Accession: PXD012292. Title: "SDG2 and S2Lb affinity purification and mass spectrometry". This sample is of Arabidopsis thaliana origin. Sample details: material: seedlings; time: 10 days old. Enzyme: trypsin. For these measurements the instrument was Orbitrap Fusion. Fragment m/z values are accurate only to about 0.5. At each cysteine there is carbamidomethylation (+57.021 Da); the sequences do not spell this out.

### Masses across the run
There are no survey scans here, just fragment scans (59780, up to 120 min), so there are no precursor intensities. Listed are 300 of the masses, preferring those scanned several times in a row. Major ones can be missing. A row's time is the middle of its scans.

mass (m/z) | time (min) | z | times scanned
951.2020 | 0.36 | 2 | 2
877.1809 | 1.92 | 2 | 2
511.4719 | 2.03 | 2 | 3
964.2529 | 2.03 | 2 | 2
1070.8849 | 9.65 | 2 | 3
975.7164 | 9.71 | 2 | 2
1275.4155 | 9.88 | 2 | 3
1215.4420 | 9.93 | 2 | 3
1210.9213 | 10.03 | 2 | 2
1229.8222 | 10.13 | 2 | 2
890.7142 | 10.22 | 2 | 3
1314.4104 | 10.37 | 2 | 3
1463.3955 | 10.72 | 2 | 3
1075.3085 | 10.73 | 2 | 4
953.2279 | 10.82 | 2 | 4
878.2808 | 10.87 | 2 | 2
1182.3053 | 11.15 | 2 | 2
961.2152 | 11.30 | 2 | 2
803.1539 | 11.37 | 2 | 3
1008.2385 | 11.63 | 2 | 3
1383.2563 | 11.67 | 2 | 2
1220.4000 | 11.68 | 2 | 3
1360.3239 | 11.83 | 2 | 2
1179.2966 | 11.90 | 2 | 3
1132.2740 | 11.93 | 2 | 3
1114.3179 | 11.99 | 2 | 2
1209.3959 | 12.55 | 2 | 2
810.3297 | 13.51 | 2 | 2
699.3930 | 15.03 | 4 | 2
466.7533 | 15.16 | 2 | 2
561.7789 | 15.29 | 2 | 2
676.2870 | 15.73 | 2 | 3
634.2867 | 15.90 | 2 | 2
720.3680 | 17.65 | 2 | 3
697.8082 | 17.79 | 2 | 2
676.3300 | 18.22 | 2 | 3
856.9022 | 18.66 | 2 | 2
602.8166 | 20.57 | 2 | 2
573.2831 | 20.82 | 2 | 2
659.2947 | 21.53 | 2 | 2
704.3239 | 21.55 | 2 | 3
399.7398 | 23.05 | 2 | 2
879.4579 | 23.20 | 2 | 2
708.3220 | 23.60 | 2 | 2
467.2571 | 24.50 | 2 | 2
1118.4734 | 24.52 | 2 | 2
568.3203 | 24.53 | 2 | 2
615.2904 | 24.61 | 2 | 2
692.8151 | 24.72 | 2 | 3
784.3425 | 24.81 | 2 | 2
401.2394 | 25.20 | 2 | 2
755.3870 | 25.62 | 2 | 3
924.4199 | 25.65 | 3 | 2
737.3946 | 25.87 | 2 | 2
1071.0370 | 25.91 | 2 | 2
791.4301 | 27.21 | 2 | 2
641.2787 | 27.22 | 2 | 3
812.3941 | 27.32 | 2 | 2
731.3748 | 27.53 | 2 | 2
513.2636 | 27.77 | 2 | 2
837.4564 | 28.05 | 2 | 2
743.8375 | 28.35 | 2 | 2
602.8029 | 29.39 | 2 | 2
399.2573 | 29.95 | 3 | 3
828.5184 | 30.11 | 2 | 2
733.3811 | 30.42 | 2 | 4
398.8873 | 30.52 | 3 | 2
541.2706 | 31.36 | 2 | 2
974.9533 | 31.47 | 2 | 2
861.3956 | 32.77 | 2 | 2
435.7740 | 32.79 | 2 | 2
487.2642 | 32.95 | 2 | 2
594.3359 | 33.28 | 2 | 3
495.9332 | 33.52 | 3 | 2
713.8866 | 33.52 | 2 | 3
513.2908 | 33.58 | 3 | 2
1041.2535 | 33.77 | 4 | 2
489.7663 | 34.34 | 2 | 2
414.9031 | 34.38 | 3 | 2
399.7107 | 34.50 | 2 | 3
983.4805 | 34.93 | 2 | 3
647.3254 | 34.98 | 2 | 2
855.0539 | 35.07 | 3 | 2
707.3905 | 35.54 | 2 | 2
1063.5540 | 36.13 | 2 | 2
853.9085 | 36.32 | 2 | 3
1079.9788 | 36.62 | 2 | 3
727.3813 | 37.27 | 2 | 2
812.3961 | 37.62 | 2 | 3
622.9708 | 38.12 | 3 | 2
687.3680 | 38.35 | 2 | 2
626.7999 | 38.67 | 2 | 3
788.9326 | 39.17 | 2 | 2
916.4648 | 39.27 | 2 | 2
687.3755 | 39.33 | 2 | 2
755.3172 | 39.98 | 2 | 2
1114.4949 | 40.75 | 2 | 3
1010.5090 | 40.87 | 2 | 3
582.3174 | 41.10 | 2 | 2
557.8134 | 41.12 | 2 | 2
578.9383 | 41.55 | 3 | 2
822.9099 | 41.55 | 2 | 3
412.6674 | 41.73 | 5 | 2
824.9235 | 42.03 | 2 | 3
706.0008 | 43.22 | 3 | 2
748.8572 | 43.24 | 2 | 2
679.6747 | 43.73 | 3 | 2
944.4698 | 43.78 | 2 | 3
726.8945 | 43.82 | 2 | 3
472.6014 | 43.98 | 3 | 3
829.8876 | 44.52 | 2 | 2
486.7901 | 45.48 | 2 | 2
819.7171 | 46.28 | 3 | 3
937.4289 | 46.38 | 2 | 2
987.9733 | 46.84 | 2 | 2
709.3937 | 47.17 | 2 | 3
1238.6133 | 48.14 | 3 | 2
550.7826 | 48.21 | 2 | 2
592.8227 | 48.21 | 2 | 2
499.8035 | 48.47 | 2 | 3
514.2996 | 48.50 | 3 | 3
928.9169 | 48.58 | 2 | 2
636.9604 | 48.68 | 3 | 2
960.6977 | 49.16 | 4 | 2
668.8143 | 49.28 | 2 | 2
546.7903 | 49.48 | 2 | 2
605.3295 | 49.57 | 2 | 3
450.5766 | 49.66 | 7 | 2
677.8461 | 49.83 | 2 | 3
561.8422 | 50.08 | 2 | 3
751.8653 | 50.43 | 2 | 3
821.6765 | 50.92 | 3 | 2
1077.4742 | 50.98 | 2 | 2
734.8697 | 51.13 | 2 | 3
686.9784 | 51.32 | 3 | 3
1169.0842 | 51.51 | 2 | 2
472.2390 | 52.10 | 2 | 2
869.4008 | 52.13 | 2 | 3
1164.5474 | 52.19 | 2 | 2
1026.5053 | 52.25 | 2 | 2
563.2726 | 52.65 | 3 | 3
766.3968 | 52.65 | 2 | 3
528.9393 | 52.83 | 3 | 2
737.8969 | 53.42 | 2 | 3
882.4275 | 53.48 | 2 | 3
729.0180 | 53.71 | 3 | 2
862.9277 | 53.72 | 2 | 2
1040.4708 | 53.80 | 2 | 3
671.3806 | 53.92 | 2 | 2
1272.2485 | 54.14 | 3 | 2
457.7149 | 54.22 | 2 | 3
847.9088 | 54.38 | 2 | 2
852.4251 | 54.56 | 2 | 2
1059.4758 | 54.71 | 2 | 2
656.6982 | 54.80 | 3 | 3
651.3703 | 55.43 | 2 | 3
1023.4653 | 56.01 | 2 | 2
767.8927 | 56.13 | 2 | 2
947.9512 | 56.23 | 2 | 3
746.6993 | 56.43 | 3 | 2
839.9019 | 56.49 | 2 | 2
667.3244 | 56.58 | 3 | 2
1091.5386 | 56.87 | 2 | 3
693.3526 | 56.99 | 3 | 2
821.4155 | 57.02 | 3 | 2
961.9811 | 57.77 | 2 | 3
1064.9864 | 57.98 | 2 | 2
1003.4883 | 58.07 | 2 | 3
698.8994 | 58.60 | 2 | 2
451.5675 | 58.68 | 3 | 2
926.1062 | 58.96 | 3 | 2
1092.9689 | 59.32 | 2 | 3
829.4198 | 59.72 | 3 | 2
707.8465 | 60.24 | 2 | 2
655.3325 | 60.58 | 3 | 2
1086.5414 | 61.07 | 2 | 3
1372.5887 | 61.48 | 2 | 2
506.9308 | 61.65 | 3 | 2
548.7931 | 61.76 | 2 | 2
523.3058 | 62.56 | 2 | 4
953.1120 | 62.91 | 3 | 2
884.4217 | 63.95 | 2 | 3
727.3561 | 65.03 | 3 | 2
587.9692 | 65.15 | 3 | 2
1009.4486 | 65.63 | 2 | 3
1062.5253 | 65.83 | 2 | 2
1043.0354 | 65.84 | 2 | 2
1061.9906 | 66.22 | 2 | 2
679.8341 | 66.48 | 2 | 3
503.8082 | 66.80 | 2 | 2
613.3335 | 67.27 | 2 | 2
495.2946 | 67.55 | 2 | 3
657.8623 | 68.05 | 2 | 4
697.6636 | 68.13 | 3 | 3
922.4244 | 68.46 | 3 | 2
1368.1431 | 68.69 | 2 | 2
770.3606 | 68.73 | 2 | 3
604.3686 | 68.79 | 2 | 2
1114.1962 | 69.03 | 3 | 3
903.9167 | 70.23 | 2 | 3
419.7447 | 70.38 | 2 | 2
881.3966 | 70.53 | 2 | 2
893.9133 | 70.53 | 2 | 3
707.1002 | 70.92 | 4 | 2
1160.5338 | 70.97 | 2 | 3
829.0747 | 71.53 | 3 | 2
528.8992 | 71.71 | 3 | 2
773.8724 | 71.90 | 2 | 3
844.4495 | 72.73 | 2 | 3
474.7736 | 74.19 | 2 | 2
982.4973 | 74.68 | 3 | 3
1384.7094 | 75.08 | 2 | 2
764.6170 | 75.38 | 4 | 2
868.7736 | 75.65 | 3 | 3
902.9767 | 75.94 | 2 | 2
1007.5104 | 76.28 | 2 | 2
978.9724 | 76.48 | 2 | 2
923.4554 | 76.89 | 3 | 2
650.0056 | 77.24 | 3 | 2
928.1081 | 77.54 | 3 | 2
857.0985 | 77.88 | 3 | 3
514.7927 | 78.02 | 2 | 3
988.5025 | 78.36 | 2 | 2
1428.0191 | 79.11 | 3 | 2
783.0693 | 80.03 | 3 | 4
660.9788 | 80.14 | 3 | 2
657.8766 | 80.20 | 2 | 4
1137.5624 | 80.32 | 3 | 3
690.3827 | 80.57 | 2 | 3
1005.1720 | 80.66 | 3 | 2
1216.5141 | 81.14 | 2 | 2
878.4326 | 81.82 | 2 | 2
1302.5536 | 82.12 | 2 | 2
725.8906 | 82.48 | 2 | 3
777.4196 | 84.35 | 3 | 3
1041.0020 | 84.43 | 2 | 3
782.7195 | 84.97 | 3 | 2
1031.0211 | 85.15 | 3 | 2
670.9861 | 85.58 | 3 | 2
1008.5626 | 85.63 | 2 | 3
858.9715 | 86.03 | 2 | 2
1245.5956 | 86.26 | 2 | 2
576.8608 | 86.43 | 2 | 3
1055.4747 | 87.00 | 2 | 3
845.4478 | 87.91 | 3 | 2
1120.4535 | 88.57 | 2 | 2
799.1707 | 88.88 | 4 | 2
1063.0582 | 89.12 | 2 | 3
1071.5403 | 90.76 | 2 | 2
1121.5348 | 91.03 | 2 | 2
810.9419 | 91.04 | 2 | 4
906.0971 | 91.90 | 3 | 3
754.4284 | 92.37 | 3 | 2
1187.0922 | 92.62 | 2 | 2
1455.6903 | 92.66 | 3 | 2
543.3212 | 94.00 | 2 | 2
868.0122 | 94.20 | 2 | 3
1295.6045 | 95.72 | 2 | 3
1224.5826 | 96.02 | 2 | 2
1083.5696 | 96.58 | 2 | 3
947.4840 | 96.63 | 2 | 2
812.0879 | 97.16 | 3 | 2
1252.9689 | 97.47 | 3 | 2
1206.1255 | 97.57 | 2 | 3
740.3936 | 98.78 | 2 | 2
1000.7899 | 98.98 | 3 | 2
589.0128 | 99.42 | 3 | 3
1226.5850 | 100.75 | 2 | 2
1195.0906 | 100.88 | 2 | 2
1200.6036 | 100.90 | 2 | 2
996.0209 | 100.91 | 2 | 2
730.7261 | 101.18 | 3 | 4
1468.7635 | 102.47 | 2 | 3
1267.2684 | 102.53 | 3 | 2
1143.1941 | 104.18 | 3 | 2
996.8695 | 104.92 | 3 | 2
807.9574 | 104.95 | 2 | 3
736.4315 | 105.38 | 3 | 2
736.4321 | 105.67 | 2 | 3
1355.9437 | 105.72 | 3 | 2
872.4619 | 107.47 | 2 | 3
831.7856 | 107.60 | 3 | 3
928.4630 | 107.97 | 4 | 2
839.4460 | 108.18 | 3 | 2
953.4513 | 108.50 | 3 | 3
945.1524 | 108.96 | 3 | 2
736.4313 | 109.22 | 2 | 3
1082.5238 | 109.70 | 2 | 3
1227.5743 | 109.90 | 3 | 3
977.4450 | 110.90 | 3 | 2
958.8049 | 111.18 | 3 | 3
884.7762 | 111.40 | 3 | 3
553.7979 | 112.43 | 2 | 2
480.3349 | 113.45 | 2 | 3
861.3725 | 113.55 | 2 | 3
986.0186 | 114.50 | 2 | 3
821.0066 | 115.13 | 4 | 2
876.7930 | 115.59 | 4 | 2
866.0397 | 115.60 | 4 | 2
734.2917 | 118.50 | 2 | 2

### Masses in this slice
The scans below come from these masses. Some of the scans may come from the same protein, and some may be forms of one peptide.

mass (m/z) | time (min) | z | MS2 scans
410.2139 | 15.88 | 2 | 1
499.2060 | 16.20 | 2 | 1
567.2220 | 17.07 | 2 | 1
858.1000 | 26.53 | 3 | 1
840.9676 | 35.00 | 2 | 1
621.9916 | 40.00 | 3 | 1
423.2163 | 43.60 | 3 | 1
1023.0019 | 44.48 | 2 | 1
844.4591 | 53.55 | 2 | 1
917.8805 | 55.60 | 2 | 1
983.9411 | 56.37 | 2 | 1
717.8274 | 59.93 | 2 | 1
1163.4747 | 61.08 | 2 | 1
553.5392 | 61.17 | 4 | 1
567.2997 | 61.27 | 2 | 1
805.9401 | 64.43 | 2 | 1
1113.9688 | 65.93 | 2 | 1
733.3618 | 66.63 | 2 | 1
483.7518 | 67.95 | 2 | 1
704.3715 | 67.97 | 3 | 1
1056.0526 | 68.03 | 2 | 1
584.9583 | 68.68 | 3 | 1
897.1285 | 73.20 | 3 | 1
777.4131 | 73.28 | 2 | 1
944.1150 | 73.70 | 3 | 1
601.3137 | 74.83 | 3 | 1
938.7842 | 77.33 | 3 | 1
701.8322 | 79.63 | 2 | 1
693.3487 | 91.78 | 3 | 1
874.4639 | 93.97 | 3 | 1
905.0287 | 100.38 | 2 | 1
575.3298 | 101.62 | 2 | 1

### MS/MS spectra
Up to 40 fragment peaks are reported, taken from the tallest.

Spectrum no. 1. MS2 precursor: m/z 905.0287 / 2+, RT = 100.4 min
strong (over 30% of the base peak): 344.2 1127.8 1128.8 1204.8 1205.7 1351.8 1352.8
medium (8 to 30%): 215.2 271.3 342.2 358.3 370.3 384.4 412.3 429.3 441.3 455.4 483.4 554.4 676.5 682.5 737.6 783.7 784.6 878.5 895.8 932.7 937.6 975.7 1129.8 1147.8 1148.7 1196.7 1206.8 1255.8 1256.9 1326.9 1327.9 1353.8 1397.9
Matches:
* GIIGAAAQPVSGVLDLLSK (90%)
Protein: Calcium-dependent lipid-binding family protein (At1g48090, A0A1P8AMQ1)
Marked peaks: {"384.4": "a5", "412.3": "b5", "455.4": "a6", "483.4": "b6", "554.4": "b7", "682.5": "b8", "878.5": "b10", "1127.8": "y11", "1128.8": "y11 isotope", "1255.8": "y12", "1256.9": "y12 isotope", "1326.9": "y13", "1327.9": "y13 isotope", "1397.9": "y14"}

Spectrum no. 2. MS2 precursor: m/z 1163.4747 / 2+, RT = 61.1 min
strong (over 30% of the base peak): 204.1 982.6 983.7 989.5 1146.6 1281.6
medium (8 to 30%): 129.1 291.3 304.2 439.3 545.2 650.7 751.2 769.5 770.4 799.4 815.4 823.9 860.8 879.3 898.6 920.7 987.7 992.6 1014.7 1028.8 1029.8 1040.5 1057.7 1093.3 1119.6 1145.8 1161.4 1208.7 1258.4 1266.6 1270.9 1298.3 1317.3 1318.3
Matches:
* FSSYSAGDDDYEGYDYSLSGK (90%)
Protein: Calcium-dependent lipid-binding family protein (At1g48090, A0A1P8AMQ1)
Marked peaks: {"129.1": "y1-H2O", "204.1": "y2", "291.3": "y3", "304.2": "b3-H2O", "769.5": "y7", "815.4": "b8", "989.5": "y9", "1208.7": "b11", "1281.6": "y11"}

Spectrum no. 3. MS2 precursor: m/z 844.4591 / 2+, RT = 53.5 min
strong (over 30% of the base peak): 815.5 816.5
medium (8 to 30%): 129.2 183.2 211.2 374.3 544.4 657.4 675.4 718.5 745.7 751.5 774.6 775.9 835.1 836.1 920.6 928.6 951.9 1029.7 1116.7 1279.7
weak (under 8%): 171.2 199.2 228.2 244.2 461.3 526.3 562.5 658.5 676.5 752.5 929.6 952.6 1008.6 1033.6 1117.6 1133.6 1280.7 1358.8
Matches:
* VVPLYSTLPPAM(ox)QQK (98%)
Protein: Probable pre-mRNA-splicing factor ATP-dependent RNA helicase DEAH2 (At3g62310, Q9LZQ9) (or a close relative)
Marked peaks: {"129.2": "y1-H2O", "171.2": "a2", "199.2": "b2", "544.4": "a5", "718.5": "y6", "745.7": "y13++", "815.5": "y7", "816.5": "y7 isotope", "928.6": "y8", "929.6": "y8 isotope", "952.6": "b9-H2O", "1029.7": "y9", "1116.7": "y10", "1117.6": "y10 isotope", "1279.7": "y11", "1280.7": "y11 isotope"}

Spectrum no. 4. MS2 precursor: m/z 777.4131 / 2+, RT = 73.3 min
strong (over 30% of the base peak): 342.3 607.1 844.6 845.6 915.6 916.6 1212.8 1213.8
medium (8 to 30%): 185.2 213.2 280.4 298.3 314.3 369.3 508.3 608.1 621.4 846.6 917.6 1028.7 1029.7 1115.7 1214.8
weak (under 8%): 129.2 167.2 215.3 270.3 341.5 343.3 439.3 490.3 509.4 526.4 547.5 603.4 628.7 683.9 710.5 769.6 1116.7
Matches:
* (+26)-EGEPSIAPSLTLTGR (85%)
Protein: Photosystem I reaction center subunit XI, chloroplastic (PSAL, Q9SUI4)
Marked peaks: {"185.2": "a2", "213.2": "b2", "215.3": "y2-NH3", "314.3": "a3", "342.3": "b3", "439.3": "b4", "508.3": "b5-H2O", "509.4": "b5-H2O isotope", "526.4": "b5", "547.5": "y5", "607.1": "y12++", "621.4": "b6-H2O", "710.5": "b7", "844.6": "y8", "845.6": "y8 isotope", "915.6": "y9", "916.6": "y9 isotope", "1028.7": "y10", "1029.7": "y10 isotope", "1115.7": "y11", "1116.7": "y11 isotope", "1212.8": "y12", "1213.8": "y12 isotope"}

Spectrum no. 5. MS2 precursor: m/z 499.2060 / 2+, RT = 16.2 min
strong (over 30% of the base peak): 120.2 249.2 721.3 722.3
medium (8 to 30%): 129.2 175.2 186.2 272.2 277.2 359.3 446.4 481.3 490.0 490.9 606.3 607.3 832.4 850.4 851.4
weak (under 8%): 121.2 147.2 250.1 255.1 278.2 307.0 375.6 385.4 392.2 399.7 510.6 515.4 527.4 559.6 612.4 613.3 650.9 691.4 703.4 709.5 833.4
Matches:
* FEDCSSPR (99%)
Protein: Probable pre-mRNA-splicing factor ATP-dependent RNA helicase DEAH2 (At3g62310, Q9LZQ9)
Marked peaks: {"175.2": "y1", "249.2": "a2", "272.2": "y2", "277.2": "b2", "359.3": "y3", "392.2": "b3", "446.4": "y4", "606.3": "y5", "607.3": "y5 isotope", "703.4": "y6-H2O", "721.3": "y6", "722.3": "y6 isotope", "832.4": "y7-H2O", "850.4": "y7", "851.4": "y7 isotope"}

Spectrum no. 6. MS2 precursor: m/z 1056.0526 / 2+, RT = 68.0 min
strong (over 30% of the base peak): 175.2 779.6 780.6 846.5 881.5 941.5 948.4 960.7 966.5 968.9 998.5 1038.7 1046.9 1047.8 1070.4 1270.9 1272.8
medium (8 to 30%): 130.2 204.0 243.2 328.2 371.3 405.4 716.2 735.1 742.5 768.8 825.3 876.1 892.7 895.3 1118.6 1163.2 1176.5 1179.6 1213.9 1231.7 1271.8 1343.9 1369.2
Matches:
* EIQIMQHLSGQPNIVEFK (90%)
Protein: Calcium-dependent protein kinase 9 (CPK9, Q38868) (or a close relative)
Marked peaks: {"130.2": "y1-NH3", "243.2": "b2", "371.3": "b3", "405.4": "y3-H2O", "846.5": "y7", "1046.9": "precursor-H2O++", "1118.6": "y10", "1231.7": "y11"}

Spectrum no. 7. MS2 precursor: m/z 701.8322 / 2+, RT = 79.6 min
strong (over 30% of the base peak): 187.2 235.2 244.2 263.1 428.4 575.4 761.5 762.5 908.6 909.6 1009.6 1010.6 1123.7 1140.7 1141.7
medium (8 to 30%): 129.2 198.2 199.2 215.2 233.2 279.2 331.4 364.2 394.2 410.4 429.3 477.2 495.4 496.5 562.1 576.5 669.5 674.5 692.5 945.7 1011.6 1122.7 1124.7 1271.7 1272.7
Matches:
* MMMTFSVFPSPK (99%)
Protein: Tubulin beta-7 chain (TUBB7, P29515) (or a close relative)
Marked peaks: {"129.2": "y1-H2O", "235.2": "a2", "244.2": "y2", "263.1": "b2", "331.4": "y3", "394.2": "b3", "410.4": "y4-H2O", "428.4": "y4", "429.3": "y4 isotope", "477.2": "b4-H2O", "495.4": "b4", "562.1": "y10-H2O++", "575.4": "y5", "674.5": "y6", "761.5": "y7", "762.5": "y7 isotope", "908.6": "y8", "909.6": "y8 isotope", "1009.6": "y9", "1010.6": "y9 isotope", "1122.7": "y10-H2O", "1140.7": "y10", "1141.7": "y10 isotope", "1271.7": "y11", "1272.7": "y11 isotope"}

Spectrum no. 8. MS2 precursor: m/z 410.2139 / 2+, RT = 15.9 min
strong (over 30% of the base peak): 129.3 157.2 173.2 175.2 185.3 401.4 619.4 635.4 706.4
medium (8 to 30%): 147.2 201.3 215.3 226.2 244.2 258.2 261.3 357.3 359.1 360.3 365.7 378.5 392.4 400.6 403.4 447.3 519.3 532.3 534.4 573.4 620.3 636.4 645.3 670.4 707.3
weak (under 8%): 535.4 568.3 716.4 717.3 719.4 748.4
Matches:
* LSSEVER (90%)
Marked peaks: {"157.2": "y1-H2O", "173.2": "a2", "175.2": "y1", "201.3": "b2", "401.4": "precursor-H2O++", "403.4": "y3", "532.3": "y4", "619.4": "y5", "620.3": "y5 isotope", "645.3": "b6", "706.4": "y6", "707.3": "y6 isotope"}

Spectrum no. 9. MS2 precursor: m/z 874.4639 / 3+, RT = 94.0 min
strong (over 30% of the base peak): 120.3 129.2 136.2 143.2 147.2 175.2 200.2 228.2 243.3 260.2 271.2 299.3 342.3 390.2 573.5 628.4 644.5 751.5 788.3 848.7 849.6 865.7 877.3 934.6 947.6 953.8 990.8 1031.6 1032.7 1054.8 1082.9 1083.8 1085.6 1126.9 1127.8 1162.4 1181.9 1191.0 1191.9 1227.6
Matches:
* AAVGASGGANIIAGTTEVYLNHFFLK (90%)
Protein: Glutathione hydrolase 1 (GGT1, Q8VYW6)
Marked peaks: {"120.3": "immonium F", "136.2": "immonium Y", "143.2": "b2", "147.2": "y1", "260.2": "y2", "299.3": "b4", "751.5": "y21+++", "877.3": "y15++", "990.8": "y17++", "1054.8": "y19++", "1082.9": "y20++", "1126.9": "y21++", "1162.4": "y22++", "1181.9": "b24++", "1191.0": "y23++"}

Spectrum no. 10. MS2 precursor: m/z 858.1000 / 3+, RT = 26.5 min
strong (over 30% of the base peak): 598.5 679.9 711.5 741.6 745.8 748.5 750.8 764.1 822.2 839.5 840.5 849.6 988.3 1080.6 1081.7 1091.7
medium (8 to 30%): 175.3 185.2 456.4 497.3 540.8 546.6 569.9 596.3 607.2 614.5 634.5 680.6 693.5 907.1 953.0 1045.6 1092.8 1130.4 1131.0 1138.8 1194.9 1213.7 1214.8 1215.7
Matches:
* ALENGLADVDSQAASSKPANSKPSSK (60%)
Protein: Probable E3 ubiquitin-protein ligase ARI5 (ARI5, Q8L829), if the peptide is right
Marked peaks: {"185.2": "b2", "546.6": "y5", "598.5": "b6", "680.6": "y14++", "988.3": "y20++", "1130.4": "y23++", "1194.9": "y24++", "1213.7": "b12 or b25++"}

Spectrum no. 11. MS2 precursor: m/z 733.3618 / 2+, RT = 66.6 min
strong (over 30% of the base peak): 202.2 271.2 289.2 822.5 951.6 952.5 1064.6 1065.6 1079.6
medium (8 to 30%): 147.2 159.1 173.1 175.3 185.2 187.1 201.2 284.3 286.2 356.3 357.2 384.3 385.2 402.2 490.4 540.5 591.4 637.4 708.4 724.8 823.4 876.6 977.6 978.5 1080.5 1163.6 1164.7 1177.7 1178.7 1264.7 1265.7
Matches:
* SNSILENAFEDVK (99%)
Protein: Calcium-dependent protein kinase 9 (CPK9, Q38868)
Marked peaks: {"147.2": "y1", "185.2": "b2-NH3", "202.2": "b2", "271.2": "b3-H2O", "289.2": "b3", "384.3": "b4-H2O", "402.2": "b4", "490.4": "y4", "637.4": "y5", "708.4": "y6", "822.5": "y7", "823.4": "y7 isotope", "951.6": "y8", "952.5": "y8 isotope", "1064.6": "y9", "1065.6": "y9 isotope", "1177.7": "y10", "1178.7": "y10 isotope", "1264.7": "y11", "1265.7": "y11 isotope"}

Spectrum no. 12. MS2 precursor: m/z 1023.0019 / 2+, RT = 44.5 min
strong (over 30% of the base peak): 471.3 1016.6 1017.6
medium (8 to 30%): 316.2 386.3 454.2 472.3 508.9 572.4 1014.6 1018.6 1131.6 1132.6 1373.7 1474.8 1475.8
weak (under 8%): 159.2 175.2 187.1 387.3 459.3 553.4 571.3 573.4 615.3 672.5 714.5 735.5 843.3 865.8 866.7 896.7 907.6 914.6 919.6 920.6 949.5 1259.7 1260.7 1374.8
Matches:
* SVEVGVTNQDPPSYTPQAR (99%)
Protein: Calcium-dependent protein kinase 9 (CPK9, Q38868)
Marked peaks: {"159.2": "a2", "175.2": "y1", "187.1": "b2", "316.2": "b3", "454.2": "b5-H2O or y4-NH3", "471.3": "y4", "472.3": "b5", "508.9": "y9++", "553.4": "b6-H2O", "571.3": "b6", "572.4": "y5", "573.4": "y5 isotope", "672.5": "b7", "735.5": "y6", "914.6": "b9", "919.6": "y8", "1016.6": "y9", "1017.6": "y9 isotope", "1131.6": "y10", "1132.6": "y10 isotope", "1259.7": "y11", "1260.7": "y11 isotope", "1373.7": "y12", "1374.8": "y12 isotope", "1474.8": "y13", "1475.8": "y13 isotope"}

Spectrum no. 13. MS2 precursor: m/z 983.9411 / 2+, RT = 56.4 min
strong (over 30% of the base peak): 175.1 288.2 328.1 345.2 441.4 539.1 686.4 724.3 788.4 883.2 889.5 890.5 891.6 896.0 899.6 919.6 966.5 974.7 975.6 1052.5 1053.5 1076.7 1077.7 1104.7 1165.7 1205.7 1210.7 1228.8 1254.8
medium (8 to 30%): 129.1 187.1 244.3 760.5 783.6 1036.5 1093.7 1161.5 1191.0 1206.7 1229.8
Matches:
* SEQSSDQTGNSSGWDILR (90%)
Protein: Calcium-dependent lipid-binding family protein (At1g48090, A0A1P8AMQ1)
Marked peaks: {"175.1": "y1", "288.2": "y2", "328.1": "b3-NH3", "345.2": "b3", "974.7": "precursor-H2O++", "1104.7": "y10", "1205.7": "y11", "1206.7": "y11 isotope"}

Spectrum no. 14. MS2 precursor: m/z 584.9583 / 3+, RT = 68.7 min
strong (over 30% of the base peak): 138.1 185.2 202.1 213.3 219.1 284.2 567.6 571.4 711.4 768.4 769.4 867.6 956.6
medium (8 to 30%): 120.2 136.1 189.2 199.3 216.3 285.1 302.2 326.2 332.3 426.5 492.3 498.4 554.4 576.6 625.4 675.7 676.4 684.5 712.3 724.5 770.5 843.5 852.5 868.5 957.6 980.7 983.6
Matches:
* AM(ox)LAGYFMQVAHLER (99%)
Protein: Probable pre-mRNA-splicing factor ATP-dependent RNA helicase DEAH2 (At3g62310, Q9LZQ9) (or a close relative)
Marked peaks: {"120.2": "immonium F", "136.1": "immonium Y", "219.1": "b2", "332.3": "b3", "492.3": "y8++", "554.4": "y4", "625.4": "y5", "675.7": "y11++", "711.4": "y12++", "724.5": "y6", "852.5": "y7", "983.6": "y8"}

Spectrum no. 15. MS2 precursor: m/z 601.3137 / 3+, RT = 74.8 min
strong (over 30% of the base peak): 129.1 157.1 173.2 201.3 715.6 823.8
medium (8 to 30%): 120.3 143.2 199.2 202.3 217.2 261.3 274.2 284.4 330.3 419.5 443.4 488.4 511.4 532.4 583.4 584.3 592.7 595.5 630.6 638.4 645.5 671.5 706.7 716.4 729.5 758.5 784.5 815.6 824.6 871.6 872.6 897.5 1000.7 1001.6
Matches:
* GVSEGLTNFLLCHLNK (99%)
Protein: Mitochondrial glycoprotein family protein (At2g41600, A0A1P8AZU6)
Marked peaks: {"120.3": "immonium F", "129.1": "a2 or y1-H2O", "157.1": "b2", "261.3": "y2", "511.4": "y4", "595.5": "precursor-H2O+++", "630.6": "y10++", "671.5": "y5", "715.6": "y12++", "758.5": "b8", "784.5": "y6", "823.8": "y14++", "897.5": "y7"}

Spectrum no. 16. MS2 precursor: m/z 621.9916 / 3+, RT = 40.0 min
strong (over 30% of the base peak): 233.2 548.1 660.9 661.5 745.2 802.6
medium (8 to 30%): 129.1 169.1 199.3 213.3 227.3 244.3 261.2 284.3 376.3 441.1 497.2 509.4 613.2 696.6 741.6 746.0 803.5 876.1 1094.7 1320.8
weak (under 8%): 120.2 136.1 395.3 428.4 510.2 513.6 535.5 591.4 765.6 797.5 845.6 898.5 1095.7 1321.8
Matches:
* IFDPAPEPVTEGGPPGRK (90%)
Protein: Probable pre-mRNA-splicing factor ATP-dependent RNA helicase DEAH2 (At3g62310, Q9LZQ9)
Marked peaks: {"120.2": "immonium F", "129.1": "y1-H2O", "233.2": "a2", "261.2": "b2", "376.3": "b3", "441.1": "y13+++ or y9-H2O++", "497.2": "y15+++", "535.5": "y16+++", "548.1": "y11++", "660.9": "y13++", "696.6": "y14++", "745.2": "y15++", "797.5": "y8", "802.6": "y16++", "876.1": "y17++", "898.5": "y9", "1094.7": "y11", "1095.7": "y11 isotope", "1320.8": "y13", "1321.8": "y13 isotope"}

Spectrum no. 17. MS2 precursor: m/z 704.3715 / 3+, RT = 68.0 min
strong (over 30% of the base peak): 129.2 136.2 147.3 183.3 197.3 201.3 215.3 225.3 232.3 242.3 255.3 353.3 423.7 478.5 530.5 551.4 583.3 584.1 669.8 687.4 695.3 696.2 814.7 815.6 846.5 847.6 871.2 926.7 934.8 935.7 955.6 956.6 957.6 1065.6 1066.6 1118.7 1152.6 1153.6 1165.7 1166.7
Matches:
* EIQIMQHLSGQPNIVEFK (90%)
Protein: Calcium-dependent protein kinase 9 (CPK9, Q38868) (or a close relative)
Marked peaks: {"147.3": "y1", "215.3": "a2", "814.7": "y14++", "846.5": "y7", "847.6": "y7 isotope", "871.2": "y15++", "934.8": "y16++", "1118.7": "y10"}

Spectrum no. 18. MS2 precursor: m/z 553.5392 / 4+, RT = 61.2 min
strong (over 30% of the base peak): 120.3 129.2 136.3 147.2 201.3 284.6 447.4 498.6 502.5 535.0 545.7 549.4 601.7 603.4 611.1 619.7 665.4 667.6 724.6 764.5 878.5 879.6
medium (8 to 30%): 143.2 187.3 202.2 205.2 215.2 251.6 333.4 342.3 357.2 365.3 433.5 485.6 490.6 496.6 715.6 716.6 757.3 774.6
Matches:
* FGHIEGDHLTLLNVYHAFK (99%)
Protein: Probable pre-mRNA-splicing factor ATP-dependent RNA helicase DEAH2 (At3g62310, Q9LZQ9)
Marked peaks: {"120.3": "immonium F", "129.2": "y1-H2O", "136.3": "immonium Y", "147.2": "y1", "205.2": "b2", "333.4": "y5++", "342.3": "b3", "365.3": "y3", "447.4": "b8++", "496.6": "y8++", "502.5": "y4", "549.4": "precursor-H2O++++", "603.4": "y10++", "611.1": "b11++", "665.4": "y5", "667.6": "b12++", "715.6": "b13-H2O++", "724.6": "b13++", "764.5": "y6", "878.5": "y7"}

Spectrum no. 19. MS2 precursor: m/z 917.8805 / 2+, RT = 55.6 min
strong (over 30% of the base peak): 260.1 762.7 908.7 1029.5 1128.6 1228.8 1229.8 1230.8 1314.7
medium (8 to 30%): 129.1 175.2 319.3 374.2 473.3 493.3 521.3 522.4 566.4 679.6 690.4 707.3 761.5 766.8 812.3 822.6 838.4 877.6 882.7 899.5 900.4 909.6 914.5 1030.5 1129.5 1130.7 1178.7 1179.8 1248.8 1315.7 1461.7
Matches:
* VCNFWVDGNCTYGDK (99%)
Protein: Zinc finger CCCH domain-containing protein 63 (ZFWD2, Q9FNZ1)
Marked peaks: {"129.1": "y1-H2O", "260.1": "b2", "319.3": "y3", "374.2": "b3", "493.3": "a4", "521.3": "b4", "566.4": "y5-NH3", "690.4": "b5-NH3", "707.3": "b5", "908.7": "precursor-H2O++", "914.5": "y8", "1029.5": "y9", "1030.5": "y9 isotope", "1128.6": "y10", "1129.5": "y10 isotope", "1314.7": "y11", "1315.7": "y11 isotope", "1461.7": "y12"}

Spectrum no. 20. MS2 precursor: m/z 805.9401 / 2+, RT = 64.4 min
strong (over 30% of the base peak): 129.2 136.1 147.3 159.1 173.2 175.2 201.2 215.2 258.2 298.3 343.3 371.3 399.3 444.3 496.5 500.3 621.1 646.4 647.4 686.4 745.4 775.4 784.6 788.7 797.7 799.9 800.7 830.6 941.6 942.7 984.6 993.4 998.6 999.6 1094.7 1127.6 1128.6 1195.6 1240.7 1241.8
Matches:
* TVGILEGPVVTTPDGR (99%)
Protein: Probable E3 ubiquitin-protein ligase ARI5 (ARI5, Q8L829)
Marked peaks: {"173.2": "a2", "175.2": "y1", "201.2": "b2", "258.2": "b3", "343.3": "a4", "371.3": "b4", "444.3": "y4", "621.1": "y12++", "646.4": "y6", "745.4": "y7", "941.6": "y9", "942.7": "y9 isotope", "998.6": "y10", "999.6": "y10 isotope", "1127.6": "y11", "1128.6": "y11 isotope", "1240.7": "y12", "1241.8": "y12 isotope"}

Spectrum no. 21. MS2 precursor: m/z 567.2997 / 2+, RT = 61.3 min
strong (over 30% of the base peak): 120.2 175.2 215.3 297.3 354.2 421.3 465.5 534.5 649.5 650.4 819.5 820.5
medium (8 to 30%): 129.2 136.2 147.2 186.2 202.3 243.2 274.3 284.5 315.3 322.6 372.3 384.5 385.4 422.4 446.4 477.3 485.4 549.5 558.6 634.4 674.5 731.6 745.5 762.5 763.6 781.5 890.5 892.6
Matches:
* EGQGLDIFVR (99%)
Protein: Calcium-dependent lipid-binding family protein (At1g48090, A0A1P8AMQ1)
Marked peaks: {"120.2": "immonium F", "175.2": "y1", "274.3": "y2", "297.3": "b3-H2O", "315.3": "b3", "354.2": "b4-H2O", "372.3": "b4", "421.3": "y3", "485.4": "b5", "534.5": "y4", "558.6": "precursor-H2O++", "649.5": "y5", "650.4": "y5 isotope", "745.5": "y6-NH3", "762.5": "y6", "819.5": "y7", "820.5": "y7 isotope"}

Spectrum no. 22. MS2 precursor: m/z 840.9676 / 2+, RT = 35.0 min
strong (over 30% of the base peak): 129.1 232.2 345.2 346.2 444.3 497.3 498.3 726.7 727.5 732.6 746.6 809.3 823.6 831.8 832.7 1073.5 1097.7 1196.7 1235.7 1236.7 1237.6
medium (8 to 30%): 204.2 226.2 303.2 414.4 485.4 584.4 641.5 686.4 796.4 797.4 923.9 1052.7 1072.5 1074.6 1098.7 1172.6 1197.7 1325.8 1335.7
Matches:
* INKEVGNLGDQVGPIK (90%)
Protein: Probable pre-mRNA-splicing factor ATP-dependent RNA helicase DEAH2 (At3g62310, Q9LZQ9)
Marked peaks: {"129.1": "y1-H2O", "414.4": "y4", "485.4": "b4", "584.4": "b5", "641.5": "y6 or b6", "831.8": "precursor-H2O++", "1097.7": "y11", "1098.7": "y11 isotope", "1196.7": "y12", "1197.7": "y12 isotope", "1325.8": "y13"}

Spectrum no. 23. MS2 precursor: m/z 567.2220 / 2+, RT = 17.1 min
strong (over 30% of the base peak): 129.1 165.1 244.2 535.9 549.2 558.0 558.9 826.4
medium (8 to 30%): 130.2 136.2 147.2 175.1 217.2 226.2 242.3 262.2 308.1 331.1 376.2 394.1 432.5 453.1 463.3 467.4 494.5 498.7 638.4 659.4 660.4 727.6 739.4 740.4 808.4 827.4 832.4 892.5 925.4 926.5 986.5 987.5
Matches:
* M(ox)CSTDFNSR (99%)
Protein: Probable pre-mRNA-splicing factor ATP-dependent RNA helicase DEAH2 (At3g62310, Q9LZQ9) (or a close relative)
Marked peaks: {"175.1": "y1", "244.2": "y2-H2O", "262.2": "y2", "308.1": "b2", "376.2": "y3", "558.0": "precursor-H2O++", "638.4": "y5", "739.4": "y6", "740.4": "y6 isotope", "808.4": "y7-H2O", "826.4": "y7", "827.4": "y7 isotope", "986.5": "y8", "987.5": "y8 isotope"}

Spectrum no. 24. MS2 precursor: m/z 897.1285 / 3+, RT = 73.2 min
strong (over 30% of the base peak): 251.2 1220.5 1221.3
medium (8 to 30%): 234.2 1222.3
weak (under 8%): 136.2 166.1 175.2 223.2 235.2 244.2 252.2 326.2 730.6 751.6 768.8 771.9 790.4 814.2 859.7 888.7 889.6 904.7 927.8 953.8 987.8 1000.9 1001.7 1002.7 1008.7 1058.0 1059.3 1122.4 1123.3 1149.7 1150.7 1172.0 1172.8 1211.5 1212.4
Matches:
* LHPVEIFYTQEPERDYLEAAIR (90%)
Protein: Probable pre-mRNA-splicing factor ATP-dependent RNA helicase DEAH2 (At3g62310, Q9LZQ9) (or a close relative)
Marked peaks: {"136.2": "immonium Y", "175.2": "y1", "223.2": "a2", "234.2": "b2-NH3", "251.2": "b2", "859.7": "y21+++", "1172.0": "y19++", "1220.5": "y20++"}

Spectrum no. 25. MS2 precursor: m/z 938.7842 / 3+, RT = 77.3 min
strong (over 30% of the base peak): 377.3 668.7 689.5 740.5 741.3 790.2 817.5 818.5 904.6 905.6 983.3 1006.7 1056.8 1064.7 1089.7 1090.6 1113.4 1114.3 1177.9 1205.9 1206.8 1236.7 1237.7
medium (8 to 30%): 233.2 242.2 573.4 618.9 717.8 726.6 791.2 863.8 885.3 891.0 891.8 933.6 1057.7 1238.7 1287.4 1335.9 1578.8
Matches:
* SGPYGQIFRPDNFVFGQSGAGNNWAK (99%)
Protein: Tubulin beta-7 chain (TUBB7, P29515) (or a close relative)
Marked peaks: {"242.2": "b3", "377.3": "a4", "573.4": "b6-NH3", "618.9": "y12++", "668.7": "y13++", "689.5": "y6", "740.5": "b13++", "790.2": "b14++", "817.5": "y8", "818.5": "y8 isotope", "863.8": "b15++", "885.3": "y24-H2O+++ or y24-NH3+++", "891.0": "y24+++", "904.6": "y9", "905.6": "y9 isotope", "983.3": "y18++", "1006.7": "b9", "1056.8": "y19++", "1089.7": "y11", "1090.6": "y11 isotope", "1113.4": "y20++", "1205.9": "y22++", "1236.7": "y12", "1237.7": "y12 isotope", "1287.4": "y23++", "1335.9": "y13 or y24++", "1578.8": "b14 or y15-H2O"}

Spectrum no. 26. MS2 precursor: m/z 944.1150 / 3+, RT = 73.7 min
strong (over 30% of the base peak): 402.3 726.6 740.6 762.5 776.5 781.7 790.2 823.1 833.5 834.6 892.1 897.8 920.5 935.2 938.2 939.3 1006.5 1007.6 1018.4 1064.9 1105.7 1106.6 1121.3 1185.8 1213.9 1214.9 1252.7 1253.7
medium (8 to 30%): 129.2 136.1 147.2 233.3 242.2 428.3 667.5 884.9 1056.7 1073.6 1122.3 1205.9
Against scan 25, this peptide measures about 15.99 Da heavier. Recurring here: that scan's b3, b9, b13++ and b14++. Shifted by that mass, divided by the ion's charge: that scan's y8 to 833.5, y9 to 920.5, y11 to 1105.7, y12 to 1252.7, y19++ to 1064.9.
Matches:
* SGPYGQIFRPDNFVFGQSGAGNNW(ox)AK (70%)
Protein: Tubulin beta-7 chain (TUBB7, P29515) (or a close relative), if the peptide is right
Marked peaks: {"129.2": "y1-H2O", "136.1": "immonium Y", "147.2": "y1", "242.2": "b3", "402.3": "y3-H2O", "740.6": "b13++", "776.5": "y7", "790.2": "b14++", "833.5": "y8", "834.6": "y8 isotope", "892.1": "b16++", "920.5": "y9", "938.2": "precursor-H2O+++", "1006.5": "b9", "1007.6": "b9 isotope", "1064.9": "y19++", "1105.7": "y11", "1106.6": "y11 isotope", "1121.3": "y20++", "1213.9": "y22++", "1252.7": "y12", "1253.7": "y12 isotope"}

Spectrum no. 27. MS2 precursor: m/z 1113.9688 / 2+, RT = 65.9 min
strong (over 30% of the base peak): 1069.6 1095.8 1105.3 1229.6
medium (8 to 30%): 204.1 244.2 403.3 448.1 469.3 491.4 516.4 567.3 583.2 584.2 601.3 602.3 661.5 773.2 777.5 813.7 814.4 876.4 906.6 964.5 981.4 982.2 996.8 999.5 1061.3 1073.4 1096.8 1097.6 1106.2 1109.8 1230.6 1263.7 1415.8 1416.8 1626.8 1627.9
Matches:
* QNNEDPNWCYENFINNR (99%)
Protein: Probable pre-mRNA-splicing factor ATP-dependent RNA helicase DEAH2 (At3g62310, Q9LZQ9)
Marked peaks: {"403.3": "y3", "469.3": "b4-NH3", "516.4": "y4", "583.2": "b5-H2O", "601.3": "b5", "777.5": "y6", "906.6": "y7", "981.4": "b8-NH3", "1069.6": "y8", "1105.3": "precursor-H2O++", "1229.6": "y9", "1230.6": "y9 isotope", "1415.8": "y10", "1416.8": "y10 isotope", "1626.8": "y12", "1627.9": "y12 isotope"}

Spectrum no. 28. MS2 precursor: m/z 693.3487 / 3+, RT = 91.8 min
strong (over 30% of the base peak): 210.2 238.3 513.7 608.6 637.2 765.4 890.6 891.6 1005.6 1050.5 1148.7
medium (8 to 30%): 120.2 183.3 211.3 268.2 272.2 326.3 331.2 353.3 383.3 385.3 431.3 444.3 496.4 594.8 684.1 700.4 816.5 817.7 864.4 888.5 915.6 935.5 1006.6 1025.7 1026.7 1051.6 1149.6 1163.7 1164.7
Matches:
* TTQIPQFVIDAVDAETSDK (90%)
Protein: Probable pre-mRNA-splicing factor ATP-dependent RNA helicase DEAH2 (At3g62310, Q9LZQ9)
Marked peaks: {"120.2": "immonium F", "331.2": "b3", "383.3": "y7++", "444.3": "b4", "765.4": "y7", "816.5": "b7", "864.4": "y8", "915.6": "b8", "935.5": "y9", "1050.5": "y10", "1051.6": "y10 isotope", "1163.7": "y11", "1164.7": "y11 isotope"}

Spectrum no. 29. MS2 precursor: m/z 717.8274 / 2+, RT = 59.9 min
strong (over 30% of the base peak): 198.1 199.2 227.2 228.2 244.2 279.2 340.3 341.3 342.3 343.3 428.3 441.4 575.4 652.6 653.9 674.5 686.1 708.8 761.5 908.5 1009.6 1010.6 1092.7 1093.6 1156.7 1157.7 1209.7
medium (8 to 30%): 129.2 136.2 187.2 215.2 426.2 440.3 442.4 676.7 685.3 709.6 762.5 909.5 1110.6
Relative to scan 7, the neutral mass is about 31.99 Da heavier. Recurring here: scan 7's y2, y4, y5, y6, y7, y8 and y9. Moved by the same mass: that scan's b3 to 426.2.
Matches:
* MM(ox)M(ox)TFSVFPSPK (65%)
* M(ox)MM(ox)TFSVFPSPK (35%)
Protein: Tubulin beta-7 chain (TUBB7, P29515) (or a close relative)
Marked peaks, taking the likeliest candidate: {"129.2": "y1-H2O", "244.2": "y2", "279.2": "b2", "426.2": "b3", "428.3": "y4", "575.4": "y5", "652.6": "y11++", "674.5": "y6", "708.8": "precursor-H2O++", "761.5": "y7", "762.5": "y7 isotope", "908.5": "y8", "909.5": "y8 isotope", "1009.6": "y9", "1010.6": "y9 isotope", "1156.7": "y10", "1157.7": "y10 isotope"}

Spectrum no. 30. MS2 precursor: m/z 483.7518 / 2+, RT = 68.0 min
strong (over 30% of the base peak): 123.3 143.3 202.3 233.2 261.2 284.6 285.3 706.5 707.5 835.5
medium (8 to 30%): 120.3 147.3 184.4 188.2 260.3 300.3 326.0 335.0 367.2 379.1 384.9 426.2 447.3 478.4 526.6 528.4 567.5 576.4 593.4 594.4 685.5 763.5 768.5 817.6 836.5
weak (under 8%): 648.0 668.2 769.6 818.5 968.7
Matches:
* MELDAFLK (99%)
Protein: ATP synthase subunit alpha, mitochondrial (ATPA, P92549)
Marked peaks: {"120.3": "immonium F", "147.3": "y1", "233.2": "a2", "260.3": "y2", "261.2": "b2", "478.4": "y4", "576.4": "y5-NH3", "593.4": "y5", "594.4": "y5 isotope", "706.5": "y6", "817.6": "y7-H2O", "835.5": "y7", "836.5": "y7 isotope"}

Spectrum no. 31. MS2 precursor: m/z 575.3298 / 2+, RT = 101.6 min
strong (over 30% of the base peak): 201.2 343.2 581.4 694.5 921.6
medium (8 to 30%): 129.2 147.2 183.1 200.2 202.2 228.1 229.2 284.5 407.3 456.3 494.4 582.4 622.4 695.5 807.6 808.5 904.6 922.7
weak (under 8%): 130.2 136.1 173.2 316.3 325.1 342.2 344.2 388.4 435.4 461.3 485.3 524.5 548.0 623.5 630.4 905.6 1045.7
Matches:
* DLNLLSSFLK (99%)
Protein: RPP7a (A0A6C0QJF6) (or a close relative)
Marked peaks: {"129.2": "y1-H2O", "147.2": "y1", "201.2": "a2", "229.2": "b2", "325.1": "b3-H2O", "343.2": "b3", "407.3": "y3", "456.3": "b4", "461.3": "y8++", "494.4": "y4", "581.4": "y5", "582.4": "y5 isotope", "694.5": "y6", "695.5": "y6 isotope", "807.6": "y7", "808.5": "y7 isotope", "904.6": "y8-NH3", "905.6": "y8-NH3 isotope", "921.6": "y8", "922.7": "y8 isotope"}

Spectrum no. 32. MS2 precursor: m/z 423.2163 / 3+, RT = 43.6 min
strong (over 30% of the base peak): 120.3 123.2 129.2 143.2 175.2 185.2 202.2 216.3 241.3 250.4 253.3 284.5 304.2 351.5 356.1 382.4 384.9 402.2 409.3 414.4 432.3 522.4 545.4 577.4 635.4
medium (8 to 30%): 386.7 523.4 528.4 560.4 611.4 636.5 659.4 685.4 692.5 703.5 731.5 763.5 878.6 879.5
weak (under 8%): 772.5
Matches:
* M(ox)ELDAFLKER (99%)
Protein: ATP synthase subunit alpha, mitochondrial (ATPA, P92549)
Marked peaks: {"120.3": "immonium F", "175.2": "y1", "304.2": "y2", "382.4": "y6++", "432.3": "y3", "528.4": "y4-NH3", "545.4": "y4", "692.5": "y5", "763.5": "y6", "878.6": "y7"}

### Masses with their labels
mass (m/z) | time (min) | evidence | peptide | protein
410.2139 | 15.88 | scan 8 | LSSEVER | -
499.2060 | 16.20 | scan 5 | FEDCSSPR | At3g62310
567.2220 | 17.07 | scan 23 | M(ox)CSTDFNSR | At3g62310 (or a close relative)
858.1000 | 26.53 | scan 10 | ALENGLADVDSQAASSKPANSKPSSK (uncertain) | ARI5, if the peptide is right
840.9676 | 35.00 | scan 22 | INKEVGNLGDQVGPIK | At3g62310
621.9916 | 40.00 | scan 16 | IFDPAPEPVTEGGPPGRK | At3g62310
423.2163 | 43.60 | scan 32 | M(ox)ELDAFLKER | ATPA
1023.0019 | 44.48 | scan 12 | SVEVGVTNQDPPSYTPQAR | CPK9
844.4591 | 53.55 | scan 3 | VVPLYSTLPPAM(ox)QQK | At3g62310 (or a close relative)
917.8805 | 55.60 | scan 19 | VCNFWVDGNCTYGDK | ZFWD2
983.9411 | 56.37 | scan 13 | SEQSSDQTGNSSGWDILR | Calcium-dependent lipid-binding family protein (A0A1P8AMQ1)
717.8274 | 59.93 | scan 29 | MM(ox)M(ox)TFSVFPSPK (site uncertain) | TUBB7 (or a close relative)
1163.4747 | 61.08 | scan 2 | FSSYSAGDDDYEGYDYSLSGK | Calcium-dependent lipid-binding family protein (A0A1P8AMQ1)
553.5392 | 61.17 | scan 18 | FGHIEGDHLTLLNVYHAFK | At3g62310
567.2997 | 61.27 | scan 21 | EGQGLDIFVR | Calcium-dependent lipid-binding family protein (A0A1P8AMQ1)
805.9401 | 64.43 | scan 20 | TVGILEGPVVTTPDGR | ARI5
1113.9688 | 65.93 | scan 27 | QNNEDPNWCYENFINNR | At3g62310
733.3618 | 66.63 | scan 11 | SNSILENAFEDVK | CPK9
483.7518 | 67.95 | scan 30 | MELDAFLK | ATPA
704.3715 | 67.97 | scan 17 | EIQIMQHLSGQPNIVEFK | CPK9 (or a close relative)
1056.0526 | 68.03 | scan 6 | EIQIMQHLSGQPNIVEFK | CPK9 (or a close relative)
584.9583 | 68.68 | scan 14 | AM(ox)LAGYFMQVAHLER | At3g62310 (or a close relative)
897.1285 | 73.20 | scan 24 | LHPVEIFYTQEPERDYLEAAIR | At3g62310 (or a close relative)
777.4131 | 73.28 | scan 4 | (+26)-EGEPSIAPSLTLTGR | PSAL
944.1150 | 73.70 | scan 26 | SGPYGQIFRPDNFVFGQSGAGNNW(ox)AK (uncertain) | TUBB7 (or a close relative), if the peptide is right
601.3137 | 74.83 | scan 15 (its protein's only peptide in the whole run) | GVSEGLTNFLLCHLNK | Mitochondrial glycoprotein family protein (A0A1P8AZU6) (rests on one peptide)
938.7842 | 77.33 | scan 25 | SGPYGQIFRPDNFVFGQSGAGNNWAK | TUBB7 (or a close relative)
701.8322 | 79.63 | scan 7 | MMMTFSVFPSPK | TUBB7 (or a close relative)
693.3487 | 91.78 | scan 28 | TTQIPQFVIDAVDAETSDK | At3g62310
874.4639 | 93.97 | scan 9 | AAVGASGGANIIAGTTEVYLNHFFLK | GGT1
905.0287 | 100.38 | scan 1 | GIIGAAAQPVSGVLDLLSK | Calcium-dependent lipid-binding family protein (A0A1P8AMQ1)
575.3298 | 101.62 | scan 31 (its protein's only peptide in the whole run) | DLNLLSSFLK | RPP7a (A0A6C0QJF6) (or a close relative) (rests on one peptide)

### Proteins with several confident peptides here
- Scans 1, 2, 13 and 21: 4 peptides of Calcium-dependent lipid-binding family protein (At1g48090, A0A1P8AMQ1). These scans cover residues 1371-1391, 1525-1534, 2265-2282 and 3912-3930 of its 4173 residues.
- Scans 3, 5, 14, 16, 18, 22, 23, 24, 27 and 28: 10 peptides of Probable pre-mRNA-splicing factor ATP-dependent RNA helicase DEAH2 (At3g62310, Q9LZQ9). These scans cover residues 91-109, 150-157, 243-264, 295-343, 544-579, 602-610 and 619-633 of its 726 residues. 4 of the peptides could also come from a close relative.
- Scans 6, 11, 12 and 17: 3 peptides of Calcium-dependent protein kinase 9 (CPK9, Q38868). These scans cover residues 23-41, 76-88 and 139-156 of its 541 residues. 1 of the peptides could also come from a close relative.
- Scans 7, 25 and 29: 2 peptides of Tubulin beta-7 chain (TUBB7, P29515). These scans cover residues 78-103 and 163-174 of its 449 residues. Each could also come from a close relative. Scan 26 may belong here too.
- Scans 30 and 32: 2 peptides of ATP synthase subunit alpha, mitochondrial (ATPA, P92549). These scans cover residues 493-502 of its 507 residues.